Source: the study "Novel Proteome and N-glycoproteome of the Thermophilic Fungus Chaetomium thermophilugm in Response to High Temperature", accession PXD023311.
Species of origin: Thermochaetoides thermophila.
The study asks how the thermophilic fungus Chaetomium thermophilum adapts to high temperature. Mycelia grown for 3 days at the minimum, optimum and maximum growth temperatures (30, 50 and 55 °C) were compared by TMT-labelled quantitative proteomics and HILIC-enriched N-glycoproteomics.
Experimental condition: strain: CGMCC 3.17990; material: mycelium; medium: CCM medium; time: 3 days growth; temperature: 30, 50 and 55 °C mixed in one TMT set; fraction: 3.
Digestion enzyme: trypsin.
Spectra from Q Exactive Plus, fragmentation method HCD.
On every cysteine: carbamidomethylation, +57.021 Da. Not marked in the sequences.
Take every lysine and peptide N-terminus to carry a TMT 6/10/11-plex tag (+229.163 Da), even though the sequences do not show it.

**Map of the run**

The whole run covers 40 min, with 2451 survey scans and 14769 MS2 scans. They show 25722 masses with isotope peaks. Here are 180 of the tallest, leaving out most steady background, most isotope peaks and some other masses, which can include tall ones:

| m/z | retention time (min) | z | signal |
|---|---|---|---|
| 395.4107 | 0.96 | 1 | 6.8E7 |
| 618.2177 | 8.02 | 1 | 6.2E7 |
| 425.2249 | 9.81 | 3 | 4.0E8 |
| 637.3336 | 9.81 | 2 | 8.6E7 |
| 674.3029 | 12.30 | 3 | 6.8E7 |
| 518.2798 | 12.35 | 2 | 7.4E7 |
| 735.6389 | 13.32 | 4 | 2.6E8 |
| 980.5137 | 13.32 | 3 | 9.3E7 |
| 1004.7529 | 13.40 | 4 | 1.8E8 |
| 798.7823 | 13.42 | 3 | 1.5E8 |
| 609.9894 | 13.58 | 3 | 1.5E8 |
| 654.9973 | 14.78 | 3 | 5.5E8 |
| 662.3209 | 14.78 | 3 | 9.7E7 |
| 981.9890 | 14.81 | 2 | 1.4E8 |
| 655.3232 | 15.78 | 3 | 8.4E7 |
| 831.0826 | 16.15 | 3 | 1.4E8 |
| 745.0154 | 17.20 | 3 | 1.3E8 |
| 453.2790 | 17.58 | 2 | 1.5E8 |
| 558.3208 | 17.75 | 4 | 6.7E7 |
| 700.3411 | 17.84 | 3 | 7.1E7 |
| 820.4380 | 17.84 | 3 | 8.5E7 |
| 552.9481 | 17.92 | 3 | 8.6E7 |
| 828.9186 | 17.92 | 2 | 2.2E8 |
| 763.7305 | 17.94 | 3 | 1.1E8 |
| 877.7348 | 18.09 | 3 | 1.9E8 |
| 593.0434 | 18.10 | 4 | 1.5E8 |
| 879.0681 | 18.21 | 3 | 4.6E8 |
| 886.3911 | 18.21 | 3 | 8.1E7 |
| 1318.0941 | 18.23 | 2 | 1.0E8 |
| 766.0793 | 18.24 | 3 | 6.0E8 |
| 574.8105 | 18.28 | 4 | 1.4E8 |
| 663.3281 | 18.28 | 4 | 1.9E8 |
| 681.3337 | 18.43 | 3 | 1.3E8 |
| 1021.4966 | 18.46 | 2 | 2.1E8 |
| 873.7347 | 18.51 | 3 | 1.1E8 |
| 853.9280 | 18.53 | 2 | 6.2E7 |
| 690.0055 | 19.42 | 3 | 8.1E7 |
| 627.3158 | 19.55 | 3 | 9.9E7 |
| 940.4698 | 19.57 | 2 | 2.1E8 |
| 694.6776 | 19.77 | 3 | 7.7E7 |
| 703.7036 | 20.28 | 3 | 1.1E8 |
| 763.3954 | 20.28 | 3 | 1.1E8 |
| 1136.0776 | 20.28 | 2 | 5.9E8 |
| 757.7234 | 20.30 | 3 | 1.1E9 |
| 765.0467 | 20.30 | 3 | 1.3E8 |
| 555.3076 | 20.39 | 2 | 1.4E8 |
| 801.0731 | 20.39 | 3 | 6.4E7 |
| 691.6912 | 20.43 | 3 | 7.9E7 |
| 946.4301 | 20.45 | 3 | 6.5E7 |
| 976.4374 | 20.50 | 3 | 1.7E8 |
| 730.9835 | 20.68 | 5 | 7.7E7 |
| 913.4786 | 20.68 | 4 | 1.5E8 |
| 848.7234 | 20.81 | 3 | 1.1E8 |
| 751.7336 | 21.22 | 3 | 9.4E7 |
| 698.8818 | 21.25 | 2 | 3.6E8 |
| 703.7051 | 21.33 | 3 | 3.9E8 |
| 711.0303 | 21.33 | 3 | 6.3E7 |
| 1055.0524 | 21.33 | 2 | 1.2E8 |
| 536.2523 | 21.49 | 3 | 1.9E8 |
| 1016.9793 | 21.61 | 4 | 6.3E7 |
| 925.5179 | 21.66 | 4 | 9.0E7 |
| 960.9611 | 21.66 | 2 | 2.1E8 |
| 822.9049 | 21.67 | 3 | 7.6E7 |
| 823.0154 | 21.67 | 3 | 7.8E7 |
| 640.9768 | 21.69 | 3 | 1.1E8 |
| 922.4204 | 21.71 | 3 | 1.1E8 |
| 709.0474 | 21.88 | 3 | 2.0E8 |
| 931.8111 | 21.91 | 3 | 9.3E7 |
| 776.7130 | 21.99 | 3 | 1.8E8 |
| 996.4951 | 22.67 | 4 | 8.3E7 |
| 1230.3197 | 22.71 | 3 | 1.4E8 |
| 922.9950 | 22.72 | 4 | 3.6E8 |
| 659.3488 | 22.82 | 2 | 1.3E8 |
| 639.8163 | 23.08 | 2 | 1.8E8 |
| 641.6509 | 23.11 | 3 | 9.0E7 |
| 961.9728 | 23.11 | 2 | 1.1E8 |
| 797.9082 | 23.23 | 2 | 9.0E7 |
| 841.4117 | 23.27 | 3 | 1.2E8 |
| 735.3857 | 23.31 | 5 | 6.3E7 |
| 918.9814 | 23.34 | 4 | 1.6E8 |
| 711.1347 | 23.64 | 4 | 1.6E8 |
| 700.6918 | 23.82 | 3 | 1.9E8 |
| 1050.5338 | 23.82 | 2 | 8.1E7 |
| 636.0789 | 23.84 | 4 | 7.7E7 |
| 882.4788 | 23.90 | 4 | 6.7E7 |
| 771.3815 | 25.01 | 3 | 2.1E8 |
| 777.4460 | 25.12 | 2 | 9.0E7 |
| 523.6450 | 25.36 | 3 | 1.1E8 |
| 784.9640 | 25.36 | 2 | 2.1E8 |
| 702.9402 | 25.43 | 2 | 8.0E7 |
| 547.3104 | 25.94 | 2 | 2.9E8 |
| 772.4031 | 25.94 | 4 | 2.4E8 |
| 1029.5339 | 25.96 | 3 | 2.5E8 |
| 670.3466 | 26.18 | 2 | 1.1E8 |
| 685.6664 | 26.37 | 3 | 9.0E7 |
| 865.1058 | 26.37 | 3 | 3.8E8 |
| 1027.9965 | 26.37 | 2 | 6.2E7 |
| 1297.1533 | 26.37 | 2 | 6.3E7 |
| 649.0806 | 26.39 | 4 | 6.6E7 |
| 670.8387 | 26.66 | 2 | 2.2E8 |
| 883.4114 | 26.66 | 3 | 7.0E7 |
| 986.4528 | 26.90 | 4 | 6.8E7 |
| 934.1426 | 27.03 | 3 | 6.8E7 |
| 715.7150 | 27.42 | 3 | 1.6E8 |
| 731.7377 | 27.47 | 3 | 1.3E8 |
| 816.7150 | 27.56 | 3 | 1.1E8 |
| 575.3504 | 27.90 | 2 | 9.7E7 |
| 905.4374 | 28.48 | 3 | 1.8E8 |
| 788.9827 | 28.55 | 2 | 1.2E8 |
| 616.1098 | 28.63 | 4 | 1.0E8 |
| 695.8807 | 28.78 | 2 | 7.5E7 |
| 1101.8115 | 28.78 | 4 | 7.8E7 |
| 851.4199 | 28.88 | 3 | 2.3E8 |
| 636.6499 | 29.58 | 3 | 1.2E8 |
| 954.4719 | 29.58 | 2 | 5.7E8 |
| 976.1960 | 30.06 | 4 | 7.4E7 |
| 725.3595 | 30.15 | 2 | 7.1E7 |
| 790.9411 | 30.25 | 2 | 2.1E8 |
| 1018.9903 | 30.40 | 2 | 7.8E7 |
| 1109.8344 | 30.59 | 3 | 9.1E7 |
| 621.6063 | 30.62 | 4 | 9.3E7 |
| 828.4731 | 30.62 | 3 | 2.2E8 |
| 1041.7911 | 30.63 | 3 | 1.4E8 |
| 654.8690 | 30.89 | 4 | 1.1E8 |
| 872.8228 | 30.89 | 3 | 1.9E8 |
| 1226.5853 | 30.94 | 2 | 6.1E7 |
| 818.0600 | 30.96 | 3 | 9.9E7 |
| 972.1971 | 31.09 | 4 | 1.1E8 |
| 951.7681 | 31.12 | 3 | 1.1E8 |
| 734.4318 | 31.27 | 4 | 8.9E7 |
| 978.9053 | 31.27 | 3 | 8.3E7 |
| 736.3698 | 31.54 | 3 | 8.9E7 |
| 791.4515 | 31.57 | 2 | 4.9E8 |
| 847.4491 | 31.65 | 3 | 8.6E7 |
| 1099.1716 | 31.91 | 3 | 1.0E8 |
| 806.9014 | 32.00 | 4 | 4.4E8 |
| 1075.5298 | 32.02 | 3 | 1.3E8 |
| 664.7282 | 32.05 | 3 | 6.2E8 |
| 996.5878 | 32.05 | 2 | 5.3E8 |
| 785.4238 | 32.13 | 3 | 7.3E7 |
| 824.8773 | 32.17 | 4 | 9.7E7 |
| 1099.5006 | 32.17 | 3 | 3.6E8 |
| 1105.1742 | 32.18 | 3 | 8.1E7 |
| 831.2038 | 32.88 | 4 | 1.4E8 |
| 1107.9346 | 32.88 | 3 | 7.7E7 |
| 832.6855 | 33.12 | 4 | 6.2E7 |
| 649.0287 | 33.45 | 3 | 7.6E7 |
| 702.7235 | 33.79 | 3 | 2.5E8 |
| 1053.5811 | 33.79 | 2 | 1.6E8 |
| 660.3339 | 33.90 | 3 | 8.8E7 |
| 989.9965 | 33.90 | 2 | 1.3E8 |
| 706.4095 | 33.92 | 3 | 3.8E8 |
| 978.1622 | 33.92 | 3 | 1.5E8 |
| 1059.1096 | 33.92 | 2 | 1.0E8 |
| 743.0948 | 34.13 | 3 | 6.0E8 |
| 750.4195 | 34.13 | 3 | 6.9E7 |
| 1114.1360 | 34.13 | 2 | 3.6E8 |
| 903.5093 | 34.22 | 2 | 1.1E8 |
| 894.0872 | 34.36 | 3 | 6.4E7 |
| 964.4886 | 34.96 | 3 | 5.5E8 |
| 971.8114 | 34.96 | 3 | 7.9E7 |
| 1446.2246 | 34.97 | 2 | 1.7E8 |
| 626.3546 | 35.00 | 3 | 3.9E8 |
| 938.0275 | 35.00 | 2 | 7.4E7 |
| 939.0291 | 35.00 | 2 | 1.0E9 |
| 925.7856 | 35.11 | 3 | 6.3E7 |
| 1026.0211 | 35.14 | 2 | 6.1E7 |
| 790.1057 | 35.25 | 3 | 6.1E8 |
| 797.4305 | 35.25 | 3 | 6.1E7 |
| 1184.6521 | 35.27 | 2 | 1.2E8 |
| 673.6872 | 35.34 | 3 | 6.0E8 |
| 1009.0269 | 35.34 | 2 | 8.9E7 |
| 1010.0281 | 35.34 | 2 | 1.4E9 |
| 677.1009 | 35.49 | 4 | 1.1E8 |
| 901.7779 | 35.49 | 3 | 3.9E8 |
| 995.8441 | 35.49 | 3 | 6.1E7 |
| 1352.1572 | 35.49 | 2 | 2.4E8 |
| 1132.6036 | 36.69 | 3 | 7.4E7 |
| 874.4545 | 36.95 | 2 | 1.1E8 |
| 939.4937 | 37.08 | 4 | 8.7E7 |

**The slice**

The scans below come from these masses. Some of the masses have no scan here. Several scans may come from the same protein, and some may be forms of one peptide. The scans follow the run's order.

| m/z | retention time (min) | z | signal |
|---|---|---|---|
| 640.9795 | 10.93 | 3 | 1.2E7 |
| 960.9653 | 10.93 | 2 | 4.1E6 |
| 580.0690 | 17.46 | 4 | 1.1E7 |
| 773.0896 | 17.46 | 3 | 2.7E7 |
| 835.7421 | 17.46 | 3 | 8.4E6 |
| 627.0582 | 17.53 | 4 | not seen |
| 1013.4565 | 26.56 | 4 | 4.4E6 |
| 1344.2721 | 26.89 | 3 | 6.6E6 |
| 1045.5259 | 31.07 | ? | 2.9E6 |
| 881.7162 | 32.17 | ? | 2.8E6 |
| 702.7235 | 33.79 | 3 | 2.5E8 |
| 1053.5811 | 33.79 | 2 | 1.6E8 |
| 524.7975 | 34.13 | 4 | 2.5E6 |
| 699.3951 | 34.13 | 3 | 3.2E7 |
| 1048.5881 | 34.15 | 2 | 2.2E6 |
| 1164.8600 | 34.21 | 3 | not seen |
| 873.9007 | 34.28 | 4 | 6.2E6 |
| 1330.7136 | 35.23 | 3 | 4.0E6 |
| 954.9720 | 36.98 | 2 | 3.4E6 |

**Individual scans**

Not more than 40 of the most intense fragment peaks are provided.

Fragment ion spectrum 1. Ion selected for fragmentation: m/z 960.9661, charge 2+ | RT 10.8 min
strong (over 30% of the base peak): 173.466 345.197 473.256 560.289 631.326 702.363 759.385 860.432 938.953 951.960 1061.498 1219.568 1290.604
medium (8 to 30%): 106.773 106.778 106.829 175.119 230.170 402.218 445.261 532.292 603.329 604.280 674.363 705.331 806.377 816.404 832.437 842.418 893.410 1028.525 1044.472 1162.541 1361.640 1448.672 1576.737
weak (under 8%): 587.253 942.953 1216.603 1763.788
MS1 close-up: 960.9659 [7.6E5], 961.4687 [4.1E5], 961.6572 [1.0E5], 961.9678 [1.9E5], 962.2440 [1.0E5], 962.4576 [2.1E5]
Matched peaks: 175.119 y(1) +R, 604.280 y(8), 705.331 y(9) +T, 806.377 y(10) +T, 893.410 y(11) +S, 1061.498 y(13) +PA, 1162.541 y(14) +T, 1219.568 y(15) +G, 1290.604 y(16) +A, 1361.640 y(17) +A, 1448.672 y(18) +S, 1576.737 y(20) +GA, 345.197 b(1) +D, 402.218 b(2) +G, 473.256 b(3) +A, 560.289 b(4) +S, 631.326 b(5) +A, 702.363 b(6) +A, 759.385 b(7) +G, 860.432 b(8) +T, 1028.525 b(10) +PA, 1216.603 b(12) +ST, 587.253 y(8)-NH3, 1044.472 y(13)-NH3, 842.418 b(8)-H2O, 445.261 a(3), 532.292 a(4), 603.329 a(5), 674.363 a(6), 832.437 a(8), 951.960 precursor-H2O(2+), 230.170 cleaved tag
Sequence: DGASAAGTPASTTGGGGGGSR, 99%
From: Chromatin modification-related protein EAF6 (CTHT_0056650, G0SCB7, Chaetomium thermophilum)

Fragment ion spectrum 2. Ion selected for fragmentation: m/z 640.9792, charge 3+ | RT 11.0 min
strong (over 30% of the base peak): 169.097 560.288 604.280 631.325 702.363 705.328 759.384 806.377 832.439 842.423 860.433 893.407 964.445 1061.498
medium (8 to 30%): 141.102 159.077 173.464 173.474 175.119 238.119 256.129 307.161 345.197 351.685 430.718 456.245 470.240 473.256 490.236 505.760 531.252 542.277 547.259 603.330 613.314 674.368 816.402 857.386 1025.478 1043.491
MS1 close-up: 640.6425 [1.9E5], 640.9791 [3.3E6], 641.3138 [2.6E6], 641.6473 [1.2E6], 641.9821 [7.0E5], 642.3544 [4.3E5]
The same neutral mass as scan 1, at another charge and at about the same time. Shared peaks include scan 1's b(7), b(8), y(1), y(8), y(9), y(10), y(11) and y(13).
Matched peaks: 175.119 y(1) +R, 490.236 y(6), 547.259 y(7) +G, 604.280 y(8) +G, 705.328 y(9) +T, 806.377 y(10) +T, 893.407 y(11) +S, 964.445 y(12) +A, 1061.498 y(13) +P, 531.252 y(13)(2+), 345.197 b(1) +D, 473.256 b(3) +GA, 560.288 b(4) +S, 631.325 b(5) +A, 702.363 b(6) +A, 759.384 b(7) +G, 860.433 b(8) +T, 1043.491 y(13)-H2O, 542.277 b(4)-H2O, 613.314 b(5)-H2O, 842.423 b(8)-H2O, 603.330 a(5), 674.368 a(6), 832.439 a(8), 141.102 int(PA-CO), 159.077 int(AS), 169.097 int(PA), 238.119 int(GTP-H2O), 256.129 int(GTP)
Sequence: DGASAAGTPASTTGGGGGGSR, 99%
From: Chromatin modification-related protein EAF6 (CTHT_0056650, G0SCB7, Chaetomium thermophilum)

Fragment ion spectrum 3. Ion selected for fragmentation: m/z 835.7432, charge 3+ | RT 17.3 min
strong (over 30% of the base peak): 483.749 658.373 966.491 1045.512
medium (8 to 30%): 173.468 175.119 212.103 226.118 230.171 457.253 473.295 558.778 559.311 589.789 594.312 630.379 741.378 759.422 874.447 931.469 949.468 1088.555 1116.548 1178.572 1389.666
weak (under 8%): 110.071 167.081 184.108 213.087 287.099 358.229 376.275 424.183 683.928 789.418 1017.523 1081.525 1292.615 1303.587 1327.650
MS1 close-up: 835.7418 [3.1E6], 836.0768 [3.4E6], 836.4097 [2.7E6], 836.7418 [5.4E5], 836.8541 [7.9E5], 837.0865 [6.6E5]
Matched peaks: 175.119 y(1) +R, 457.253 y(4) +GPQ, 594.312 y(5) +H, 741.378 y(6) +F, 966.491 y(8) +PQ, 483.749 y(8)(2+), 1081.525 y(9) +D, 1178.572 y(10) +P, 589.789 y(10)(2+), 1292.615 y(11) +N, 1389.666 y(12) +P, 358.229 b(1) +Q, 658.373 b(4) +NSV, 759.422 b(5) +T, 874.447 b(6) +N[Deamidated], 931.469 b(7) +G, 1045.512 b(8) +N, 1116.548 b(9) +A, 1327.650 b(11) +PN, 949.468 y(8)-NH3, 630.379 a(4), 1017.523 a(8), 1088.555 a(9), 184.108 int(PN-CO), 212.103 int(PN), 213.087 int(PD), 226.118 int(PQ), 287.099 int(N[Deamidated]GN), 424.183 int(PNPD), 110.071 imm H, 230.171 cleaved tag
Sequence: QNSVTN[Deamidated]GNAPNPDPQFHGPQR, 99%
From: Homoserine o-acetyltransferase-like protein (CTHT_0038000, G0S892, Chaetomium thermophilum)

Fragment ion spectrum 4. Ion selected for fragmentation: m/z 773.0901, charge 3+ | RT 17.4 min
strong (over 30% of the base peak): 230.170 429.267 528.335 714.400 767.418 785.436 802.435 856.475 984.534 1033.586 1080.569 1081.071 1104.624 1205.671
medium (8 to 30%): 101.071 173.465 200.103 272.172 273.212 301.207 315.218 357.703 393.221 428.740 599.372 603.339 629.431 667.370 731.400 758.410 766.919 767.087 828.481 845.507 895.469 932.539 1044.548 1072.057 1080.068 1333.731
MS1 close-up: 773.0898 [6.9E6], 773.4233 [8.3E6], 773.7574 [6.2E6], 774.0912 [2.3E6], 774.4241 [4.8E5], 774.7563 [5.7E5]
Matched peaks: 272.172 y(2) +PR, 629.431 y(3) +K, 315.218 y(3)(2+), 845.507 y(5) +SE, 932.539 y(6) +S, 1033.586 y(7) +T, 1104.624 y(8) +A, 1205.671 y(9) +T, 603.339 y(9)(2+), 1333.731 y(10) +Q, 667.370 y(10)(2+), 731.400 y(11)(2+) +Q, 766.919 y(12)(2+) +A, 802.435 y(13)(2+) +A, 895.469 y(15)(2+) +AD, 301.207 b(1) +A, 429.267 b(2) +Q, 528.335 b(3) +V, 599.372 b(4) +A, 714.400 b(5) +D, 785.436 b(6) +A, 856.475 b(7) +A, 984.534 b(8) +Q, 828.481 y(5)-NH3, 758.410 y(12)-NH3(2+), 273.212 a(1), 767.087 precursor-H2O(3+), 767.418 precursor-NH3(3+), 200.103 int(AQ), 101.071 imm Q, 230.170 cleaved tag
Sequence: AQVADAAQQTATSSEKPR, 99%
From: Succinate dehydrogenase [ubiquinone] iron-sulfur subunit, mitochondrial (CTHT_0054850, G0SBU7, Chaetomium thermophilum)

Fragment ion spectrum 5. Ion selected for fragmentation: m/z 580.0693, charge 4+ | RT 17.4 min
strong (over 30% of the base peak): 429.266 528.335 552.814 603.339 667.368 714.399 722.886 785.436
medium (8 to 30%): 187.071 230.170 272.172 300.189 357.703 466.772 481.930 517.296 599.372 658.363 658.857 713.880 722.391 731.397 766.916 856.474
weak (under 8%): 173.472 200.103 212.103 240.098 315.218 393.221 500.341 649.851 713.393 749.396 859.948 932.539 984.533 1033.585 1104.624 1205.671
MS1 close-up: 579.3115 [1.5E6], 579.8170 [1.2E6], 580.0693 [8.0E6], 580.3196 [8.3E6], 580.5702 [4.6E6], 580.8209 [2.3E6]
The same neutral mass as scan 4, at another charge and at about the same time. The peaks in common include that scan's y(6), y(7), y(8), y(9), y(9)(2+), y(10)(2+), y(11)(2+) and y(12)(2+).
Matched peaks: 272.172 y(2) +PR, 315.218 y(3)(2+) +K, 932.539 y(6) +SSE, 466.772 y(6)(2+), 1033.585 y(7) +T, 517.296 y(7)(2+), 1104.624 y(8) +A, 552.814 y(8)(2+), 1205.671 y(9) +T, 603.339 y(9)(2+), 667.368 y(10)(2+) +Q, 731.397 y(11)(2+) +Q, 766.916 y(12)(2+) +A, 859.948 y(14)(2+) +DA, 429.266 b(2) +AQ, 528.335 b(3) +V, 599.372 b(4) +A, 714.399 b(5) +D, 785.436 b(6) +A, 856.474 b(7) +A, 984.533 b(8) +Q, 658.363 y(10)-H2O(2+), 658.857 y(10)-NH3(2+), 722.391 y(11)-H2O(2+), 722.886 y(11)-NH3(2+), 500.341 a(3), 187.071 int(AD), 200.103 int(AQ), 230.170 cleaved tag
Sequence: AQVADAAQQTATSSEKPR, 99%
From: Succinate dehydrogenase [ubiquinone] iron-sulfur subunit, mitochondrial (CTHT_0054850, G0SBU7, Chaetomium thermophilum)

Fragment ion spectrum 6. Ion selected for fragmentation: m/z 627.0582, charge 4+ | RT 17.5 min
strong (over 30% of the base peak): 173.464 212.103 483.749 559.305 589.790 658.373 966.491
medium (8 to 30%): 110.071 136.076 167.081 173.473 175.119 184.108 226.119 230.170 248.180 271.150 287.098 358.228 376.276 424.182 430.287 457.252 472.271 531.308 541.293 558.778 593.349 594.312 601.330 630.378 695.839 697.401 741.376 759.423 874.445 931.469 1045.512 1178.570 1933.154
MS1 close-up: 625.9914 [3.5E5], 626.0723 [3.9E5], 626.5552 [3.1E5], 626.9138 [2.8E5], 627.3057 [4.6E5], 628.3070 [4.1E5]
Same neutral mass as scan 3, at another charge and at about the same time. Recurring here: that scan's y(1), y(4), y(5), y(6), y(8), y(8)(2+), y(10) and y(10)(2+).
Matched peaks: 175.119 y(1) +R, 457.252 y(4) +GPQ, 594.312 y(5) +H, 741.376 y(6) +F, 966.491 y(8) +PQ, 483.749 y(8)(2+), 1178.570 y(10) +PD, 589.790 y(10)(2+), 358.228 b(1) +Q, 472.271 b(2) +N, 559.305 b(3) +S, 658.373 b(4) +V, 759.423 b(5) +T, 874.445 b(6) +N[Deamidated], 931.469 b(7) +G, 1045.512 b(8) +N, 541.293 b(3)-H2O, 531.308 a(3), 630.378 a(4), 184.108 int(PN-CO), 212.103 int(PN), 226.119 int(PQ), 287.098 int(N[Deamidated]GN), 424.182 int(PNPD), 110.071 imm H, 230.170 cleaved tag
Sequence: QNSVTN[Deamidated]GNAPNPDPQFHGPQR, 98%
From: Homoserine o-acetyltransferase-like protein (CTHT_0038000, G0S892, Chaetomium thermophilum)

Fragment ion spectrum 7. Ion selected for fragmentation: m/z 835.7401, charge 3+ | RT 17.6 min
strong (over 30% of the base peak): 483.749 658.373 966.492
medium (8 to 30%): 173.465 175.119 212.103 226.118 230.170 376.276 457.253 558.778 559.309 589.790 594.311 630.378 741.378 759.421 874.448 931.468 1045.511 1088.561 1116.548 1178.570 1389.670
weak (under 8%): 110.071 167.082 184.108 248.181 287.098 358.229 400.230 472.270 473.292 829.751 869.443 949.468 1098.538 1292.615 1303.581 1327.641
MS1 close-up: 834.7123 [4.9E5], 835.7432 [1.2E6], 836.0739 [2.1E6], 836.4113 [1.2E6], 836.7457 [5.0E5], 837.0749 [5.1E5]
The same neutral mass as scan 6, at another charge and at about the same time. Recurring here: that scan's y(1), y(4), y(5), y(6), y(8), y(8)(2+), y(10) and y(10)(2+).
Matched peaks: 175.119 y(1) +R, 400.230 y(3) +PQ, 457.253 y(4) +G, 594.311 y(5) +H, 741.378 y(6) +F, 869.443 y(7) +Q, 966.492 y(8) +P, 483.749 y(8)(2+), 1178.570 y(10) +PD, 589.790 y(10)(2+), 1292.615 y(11) +N, 1389.670 y(12) +P, 358.229 b(1) +Q, 472.270 b(2) +N, 559.309 b(3) +S, 658.373 b(4) +V, 759.421 b(5) +T, 874.448 b(6) +N[Deamidated], 931.468 b(7) +G, 1045.511 b(8) +N, 1116.548 b(9) +A, 1327.641 b(11) +PN, 949.468 y(8)-NH3, 1098.538 b(9)-H2O, 630.378 a(4), 1088.561 a(9), 184.108 int(PN-CO), 212.103 int(PN), 226.118 int(PQ), 287.098 int(N[Deamidated]GN), 110.071 imm H, 230.170 cleaved tag
Sequence: QNSVTN[Deamidated]GNAPNPDPQFHGPQR, 99%
From: Homoserine o-acetyltransferase-like protein (CTHT_0038000, G0S892, Chaetomium thermophilum)

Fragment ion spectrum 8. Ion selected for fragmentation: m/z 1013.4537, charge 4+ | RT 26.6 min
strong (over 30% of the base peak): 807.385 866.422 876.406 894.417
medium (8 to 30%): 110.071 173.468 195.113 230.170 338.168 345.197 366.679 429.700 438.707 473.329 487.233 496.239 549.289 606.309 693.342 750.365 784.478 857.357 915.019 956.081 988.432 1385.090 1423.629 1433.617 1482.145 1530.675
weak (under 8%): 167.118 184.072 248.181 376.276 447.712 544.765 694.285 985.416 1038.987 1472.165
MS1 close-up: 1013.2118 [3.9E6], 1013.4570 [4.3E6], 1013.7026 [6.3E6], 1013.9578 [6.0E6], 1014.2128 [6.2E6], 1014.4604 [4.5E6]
Matched peaks: 857.357 y(7), 985.416 y(8) +Q, 1385.090 y(25)(2+), 1433.617 y(26)(2+) +P, 956.081 y(26)(3+), 1482.145 y(27)(2+) +P, 988.432 y(27)(3+), 1530.675 y(28)(2+) +P, 345.197 b(1) +D, 549.289 b(3) +FG, 606.309 b(4) +G, 693.342 b(5) +S, 750.365 b(6) +G, 807.385 b(7) +G, 894.417 b(8) +S, 876.406 b(8)-H2O, 866.422 a(8), 167.118 int(PP-CO), 195.113 int(PP), 110.071 imm H, 230.170 cleaved tag
Sequence: DFGGSGGSPPPPPSGAQQFGHGAPSEYTFQYSNCTGR with a sodium ion in place of a proton (+21.982 Da); the site is not settled, 40% / something else, 60%
From: Peptidase C14 caspase domain-containing protein (CTHT_0074520, G0SI51, Chaetomium thermophilum), if the peptide is right

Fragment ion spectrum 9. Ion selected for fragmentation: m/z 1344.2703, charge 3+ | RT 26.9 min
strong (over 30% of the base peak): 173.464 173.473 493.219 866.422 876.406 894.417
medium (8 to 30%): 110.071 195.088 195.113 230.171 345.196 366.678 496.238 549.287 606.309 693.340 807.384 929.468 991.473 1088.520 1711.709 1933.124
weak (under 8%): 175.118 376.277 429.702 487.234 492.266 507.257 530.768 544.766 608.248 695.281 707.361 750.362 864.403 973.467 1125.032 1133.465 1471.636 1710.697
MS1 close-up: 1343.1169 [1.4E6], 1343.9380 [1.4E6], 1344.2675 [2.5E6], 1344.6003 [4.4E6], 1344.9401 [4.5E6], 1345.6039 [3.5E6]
Matched peaks: 175.118 y(1) +R, 493.219 y(4) +CTG, 608.248 y(5) +N[Deamidated], 695.281 y(6) +S, 1133.465 y(9) +FQY, 1710.697 y(14), 1471.636 y(27)(2+), 345.196 b(1) +D, 492.266 b(2) +F, 549.287 b(3) +G, 606.309 b(4) +G, 693.340 b(5) +S, 750.362 b(6) +G, 807.384 b(7) +G, 894.417 b(8) +S, 991.473 b(9) +P, 1088.520 b(10) +P, 1125.032 b(22)(2+), 876.406 b(8)-H2O, 973.467 b(9)-H2O, 866.422 a(8), 195.088 int(GH), 195.113 int(PP), 507.257 int(PPPSGA), 110.071 imm H, 230.171 cleaved tag, 1711.709 y(14) isotope
Sequence: DFGGSGGSPPPPPSGAQQFGHGAPSEYTFQYSN[Deamidated]CTGR selected as M+1, 90%
From: Peptidase C14 caspase domain-containing protein (CTHT_0074520, G0SI51, Chaetomium thermophilum)

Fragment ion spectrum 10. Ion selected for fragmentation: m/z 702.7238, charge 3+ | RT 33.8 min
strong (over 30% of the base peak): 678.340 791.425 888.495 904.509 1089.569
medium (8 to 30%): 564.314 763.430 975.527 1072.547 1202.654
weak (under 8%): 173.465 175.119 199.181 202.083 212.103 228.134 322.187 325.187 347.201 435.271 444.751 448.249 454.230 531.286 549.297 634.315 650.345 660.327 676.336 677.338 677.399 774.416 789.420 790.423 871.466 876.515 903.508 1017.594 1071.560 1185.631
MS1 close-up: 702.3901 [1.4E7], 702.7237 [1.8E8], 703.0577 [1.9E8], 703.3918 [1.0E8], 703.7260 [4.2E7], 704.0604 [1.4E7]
Matched peaks: 175.119 y(1) +R, 322.187 y(2) +F, 435.271 y(3) +I, 564.314 y(4) +E, 677.399 y(5) +I, 888.495 y(7) +PN, 444.751 y(7)(2+), 975.527 y(8) +S, 1089.569 y(9) +N, 1202.654 y(10) +L, 676.336 b(4), 789.420 b(5) +L, 774.416 y(6)-NH3, 871.466 y(7)-NH3, 1071.560 y(9)-H2O, 1072.547 y(9)-NH3, 1185.631 y(10)-NH3, 202.083 int(NS), 212.103 int(PN), 228.134 int(LN), 325.187 int(PNI), 454.230 int(PNIE), 677.338 b(4) isotope, 678.340 b(4) 2nd isotope, 790.423 b(5) isotope, 791.425 b(5) 2nd isotope
Sequence: N[Deamidated]TTELILNSPNIEIFR selected as M+2, 90%
From: Tyrosinase copper-binding domain-containing protein (CTHT_0018720, G0S2W4, Chaetomium thermophilum)

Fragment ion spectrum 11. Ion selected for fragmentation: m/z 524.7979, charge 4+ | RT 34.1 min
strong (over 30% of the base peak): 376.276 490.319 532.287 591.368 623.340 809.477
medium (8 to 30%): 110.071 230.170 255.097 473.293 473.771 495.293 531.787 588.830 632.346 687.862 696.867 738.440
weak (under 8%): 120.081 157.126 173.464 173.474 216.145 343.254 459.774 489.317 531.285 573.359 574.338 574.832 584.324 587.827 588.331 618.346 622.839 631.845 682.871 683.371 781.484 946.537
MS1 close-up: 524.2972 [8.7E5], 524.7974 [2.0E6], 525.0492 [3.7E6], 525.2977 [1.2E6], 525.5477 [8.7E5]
Matched peaks: 376.276 y(1) +K, 343.254 b(1) +L, 490.319 b(2) +F, 591.368 b(3) +T, 738.440 b(4) +F, 809.477 b(5) +A, 946.537 b(6) +H, 473.771 b(6)(2+), 531.285 b(7)(2+) +N[Deamidated], 587.827 b(8)(2+) +L, 473.293 y(2)-NH3, 574.338 y(3)-NH3, 573.359 b(3)-H2O, 781.484 a(5), 110.071 imm H, 120.081 imm F, 230.170 cleaved tag, 531.787 b(7)(2+) isotope, 532.287 b(7)(2+) 2nd isotope, 588.331 b(8)(2+) isotope, 588.830 b(8)(2+) 2nd isotope
Sequence: LFTFAHN[Deamidated]LSEITNK selected as M+2, 90%
From: Uncharacterized protein (CTHT_0009840, G0S0F5, Chaetomium thermophilum)

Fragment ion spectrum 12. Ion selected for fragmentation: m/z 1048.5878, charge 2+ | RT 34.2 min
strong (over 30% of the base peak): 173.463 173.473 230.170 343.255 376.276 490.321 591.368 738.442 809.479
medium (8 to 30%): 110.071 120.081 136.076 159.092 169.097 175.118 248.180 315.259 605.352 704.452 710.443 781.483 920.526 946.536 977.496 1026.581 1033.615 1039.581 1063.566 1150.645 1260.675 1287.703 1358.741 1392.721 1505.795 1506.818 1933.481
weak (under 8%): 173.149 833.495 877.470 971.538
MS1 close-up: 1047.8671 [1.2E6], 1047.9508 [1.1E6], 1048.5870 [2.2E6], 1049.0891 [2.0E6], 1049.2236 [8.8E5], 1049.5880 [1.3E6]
Matched peaks: 376.276 y(1) +K, 704.452 y(4) +ITN, 833.495 y(5) +E, 920.526 y(6) +S, 1033.615 y(7) +L, 343.255 b(1) +L, 490.321 b(2) +F, 591.368 b(3) +T, 738.442 b(4) +F, 809.479 b(5) +A, 946.536 b(6) +H, 315.259 a(1), 710.443 a(4), 781.483 a(5), 110.071 imm H, 120.081 imm F, 230.170 cleaved tag
Sequence: LFTFAHN[Deamidated]LSEITNK selected as M+2, 65% / LFTFAHNLSEITNK selected as M+3, 25%
From: Uncharacterized protein (CTHT_0009840, G0S0F5, Chaetomium thermophilum)

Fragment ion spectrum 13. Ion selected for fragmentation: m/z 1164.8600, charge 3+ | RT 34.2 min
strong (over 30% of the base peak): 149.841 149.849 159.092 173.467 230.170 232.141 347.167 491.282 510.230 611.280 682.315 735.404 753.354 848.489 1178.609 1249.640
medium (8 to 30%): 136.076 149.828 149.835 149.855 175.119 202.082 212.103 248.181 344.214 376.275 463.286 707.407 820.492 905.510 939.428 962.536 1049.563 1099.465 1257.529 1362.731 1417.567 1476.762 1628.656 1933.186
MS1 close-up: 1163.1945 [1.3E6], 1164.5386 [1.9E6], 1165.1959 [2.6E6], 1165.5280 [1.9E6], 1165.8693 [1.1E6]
Matched peaks: 175.119 y(1) +R, 232.141 y(2) +G, 347.167 y(3) +N[Deamidated], 510.230 y(4) +Y, 611.280 y(5) +T, 682.315 y(6) +A, 753.354 y(7) +A, 939.428 y(8) +W, 1099.465 y(9) +C, 1257.529 y(11) +GT, 1417.567 y(12) +C, 1628.656 y(14) +PN, 344.214 b(1) +N, 491.282 b(2) +F, 735.404 b(4) +PF, 848.489 b(5) +I, 905.510 b(6) +G, 962.536 b(7) +G, 1049.563 b(8) +S, 1178.609 b(9) +E, 1249.640 b(10) +A, 1362.731 b(11) +I, 1476.762 b(13) +GG, 463.286 a(2), 707.407 a(4), 820.492 a(5), 202.082 int(NS), 212.103 int(PN), 136.076 imm Y, 159.092 imm W, 230.170 cleaved tag
Sequence: NFPFIGGSEAIGGWNSPNCGTCWAATYN[Deamidated]GR selected as M+1, 55% / NFPFIGGSEAIGGWN[Deamidated]SPNCGTCWAATYN[Deamidated]GR, 30% / something else, 15%
From: Uncharacterized protein (CTHT_0068470, G0SH28, Chaetomium thermophilum)

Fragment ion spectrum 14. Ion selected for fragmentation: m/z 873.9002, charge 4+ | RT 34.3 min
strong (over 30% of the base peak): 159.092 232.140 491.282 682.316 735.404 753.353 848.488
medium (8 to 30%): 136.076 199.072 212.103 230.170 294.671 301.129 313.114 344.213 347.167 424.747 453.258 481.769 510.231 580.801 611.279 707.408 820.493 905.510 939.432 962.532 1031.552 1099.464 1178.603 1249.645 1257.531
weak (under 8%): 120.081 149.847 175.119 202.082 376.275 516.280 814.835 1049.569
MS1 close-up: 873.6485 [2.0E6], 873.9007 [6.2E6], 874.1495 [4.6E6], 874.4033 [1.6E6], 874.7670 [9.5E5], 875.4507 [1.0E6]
Matched peaks: 175.119 y(1) +R, 232.140 y(2) +G, 347.167 y(3) +N[Deamidated], 510.231 y(4) +Y, 611.279 y(5) +T, 682.316 y(6) +A, 753.353 y(7) +A, 939.432 y(8) +W, 1099.464 y(9) +C, 1257.531 y(11) +GT, 814.835 y(14)(2+) +PNC, 344.213 b(1) +N, 491.282 b(2) +F, 735.404 b(4) +PF, 848.488 b(5) +I, 905.510 b(6) +G, 962.532 b(7) +G, 1049.569 b(8) +S, 1178.603 b(9) +E, 1249.645 b(10) +A, 1031.552 b(8)-H2O, 707.408 a(4), 820.493 a(5), 202.082 int(NS), 212.103 int(PN), 301.129 int(WN), 120.081 imm F, 136.076 imm Y, 159.092 imm W, 230.170 cleaved tag
Sequence: NFPFIGGSEAIGGWNSPNCGTCWAATYN[Deamidated]GR selected as M+1, 80% / NFPFIGGSEAIGGWN[Deamidated]SPNCGTCWAATYN[Deamidated]GR, 10%
From: Uncharacterized protein (CTHT_0068470, G0SH28, Chaetomium thermophilum)

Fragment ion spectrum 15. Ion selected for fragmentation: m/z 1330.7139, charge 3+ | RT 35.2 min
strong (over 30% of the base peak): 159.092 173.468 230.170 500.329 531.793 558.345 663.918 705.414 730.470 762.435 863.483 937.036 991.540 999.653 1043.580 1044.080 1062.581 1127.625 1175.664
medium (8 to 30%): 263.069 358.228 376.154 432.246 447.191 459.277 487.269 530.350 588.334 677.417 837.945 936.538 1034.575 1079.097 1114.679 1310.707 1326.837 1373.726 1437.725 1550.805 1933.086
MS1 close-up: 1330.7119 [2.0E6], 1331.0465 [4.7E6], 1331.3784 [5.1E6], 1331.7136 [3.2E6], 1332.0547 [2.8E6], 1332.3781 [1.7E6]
Matched peaks: 730.470 y(5), 999.653 y(7) +IR, 500.329 y(7)(2+), 1114.679 y(8) +D, 1326.837 y(10) +VI, 663.918 y(10)(2+), 936.538 y(15)(2+), 358.228 b(1) +Q, 459.277 b(2) +T, 558.345 b(3) +V, 705.414 b(4) +F, 762.435 b(5) +G, 863.483 b(6) +T, 991.540 b(7) +Q, 1062.581 b(8) +A, 1175.664 b(9) +I, 1437.725 b(11) +M[Oxidation]D, 1550.805 b(12) +L, 1373.726 b(11)-CH4SO, 530.350 a(3), 677.417 a(4), 263.069 int(M[Oxidation]D), 376.154 int(IM[Oxidation]D), 447.191 int(AIM[Oxidation]D), 159.092 imm W, 230.170 cleaved tag, 937.036 y(15)(2+) isotope
Sequence: QTVFGTQAIM[Oxidation]DLWPAPN[Deamidated]TTVEDVIDIRPVASK selected as M+2, 60% / QTVFGTQAIM[Oxidation]DLWPAPNTTVEDVIDIRPVASK selected as M+3, 25%
From: Tyrosinase copper-binding domain-containing protein (CTHT_0018720, G0S2W4, Chaetomium thermophilum)

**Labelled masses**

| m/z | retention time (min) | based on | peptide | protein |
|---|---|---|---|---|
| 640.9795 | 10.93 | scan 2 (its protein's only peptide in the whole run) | DGASAAGTPASTTGGGGGGSR | Chromatin modification-related protein EAF6 (G0SCB7) (rests on one peptide) |
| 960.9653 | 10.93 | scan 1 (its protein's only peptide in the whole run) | DGASAAGTPASTTGGGGGGSR | Chromatin modification-related protein EAF6 (G0SCB7) (rests on one peptide) |
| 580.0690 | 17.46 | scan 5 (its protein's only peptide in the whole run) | AQVADAAQQTATSSEKPR | Succinate dehydrogenase [ubiquinone] iron-sulfur subunit, mitochondrial (G0SBU7) (rests on one peptide) |
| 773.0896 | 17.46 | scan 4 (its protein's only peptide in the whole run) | AQVADAAQQTATSSEKPR | Succinate dehydrogenase [ubiquinone] iron-sulfur subunit, mitochondrial (G0SBU7) (rests on one peptide) |
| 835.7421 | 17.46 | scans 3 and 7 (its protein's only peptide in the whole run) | QNSVTN[Deamidated]GNAPNPDPQFHGPQR | Homoserine o-acetyltransferase-like protein (G0S892) (rests on one peptide) |
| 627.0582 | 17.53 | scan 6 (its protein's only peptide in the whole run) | QNSVTN[Deamidated]GNAPNPDPQFHGPQR | Homoserine o-acetyltransferase-like protein (G0S892) (rests on one peptide) |
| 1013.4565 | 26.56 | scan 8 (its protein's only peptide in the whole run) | DFGGSGGSPPPPPSGAQQFGHGAPSEYTFQYSNCTGR and a sodium ion in place of a proton (+21.982 Da), position not fixed by the fragments (only a guess) | Peptidase C14 caspase domain-containing protein (G0SI51), if the peptide is right (rests on one peptide) |
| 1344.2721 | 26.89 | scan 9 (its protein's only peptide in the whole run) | DFGGSGGSPPPPPSGAQQFGHGAPSEYTFQYSN[Deamidated]CTGR selected as M+1 | Peptidase C14 caspase domain-containing protein (G0SI51) (rests on one peptide) |
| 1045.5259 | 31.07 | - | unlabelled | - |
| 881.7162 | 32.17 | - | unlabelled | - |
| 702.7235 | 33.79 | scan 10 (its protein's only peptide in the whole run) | N[Deamidated]TTELILNSPNIEIFR selected as M+2 | Tyrosinase copper-binding domain-containing protein (G0S2W4) (rests on one peptide) |
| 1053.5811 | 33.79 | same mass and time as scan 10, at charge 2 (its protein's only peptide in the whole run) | N[Deamidated]TTELILNSPNIEIFR selected as M+2 | Tyrosinase copper-binding domain-containing protein (G0S2W4) (rests on one peptide) |
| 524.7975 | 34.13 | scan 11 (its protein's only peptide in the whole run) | LFTFAHN[Deamidated]LSEITNK selected as M+2 | Uncharacterized protein (G0S0F5) (rests on one peptide) |
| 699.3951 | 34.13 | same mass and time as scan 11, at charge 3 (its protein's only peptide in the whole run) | LFTFAHN[Deamidated]LSEITNK selected as M+2 | Uncharacterized protein (G0S0F5) (rests on one peptide) |
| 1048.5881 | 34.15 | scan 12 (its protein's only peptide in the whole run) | LFTFAHN[Deamidated]LSEITNK selected as M+2 (uncertain) | Uncharacterized protein (G0S0F5) (rests on one peptide) |
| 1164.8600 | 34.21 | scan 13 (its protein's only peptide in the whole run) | NFPFIGGSEAIGGWNSPNCGTCWAATYN[Deamidated]GR selected as M+1 (uncertain) | Uncharacterized protein (G0SH28) (rests on one peptide) |
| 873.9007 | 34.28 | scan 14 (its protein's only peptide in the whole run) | NFPFIGGSEAIGGWNSPNCGTCWAATYN[Deamidated]GR selected as M+1 (uncertain) | Uncharacterized protein (G0SH28) (rests on one peptide) |
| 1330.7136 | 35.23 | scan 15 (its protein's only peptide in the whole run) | QTVFGTQAIM[Oxidation]DLWPAPN[Deamidated]TTVEDVIDIRPVASK selected as M+2 (uncertain) | Tyrosinase copper-binding domain-containing protein (G0S2W4) (rests on one peptide) |
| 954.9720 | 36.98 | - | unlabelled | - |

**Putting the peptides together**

- Scans 10 and 15: 2 peptides of Tyrosinase copper-binding domain-containing protein (CTHT_0018720, G0S2W4, Chaetomium thermophilum). These scans cover residues 252-267 and 331-362 of its 382 residues.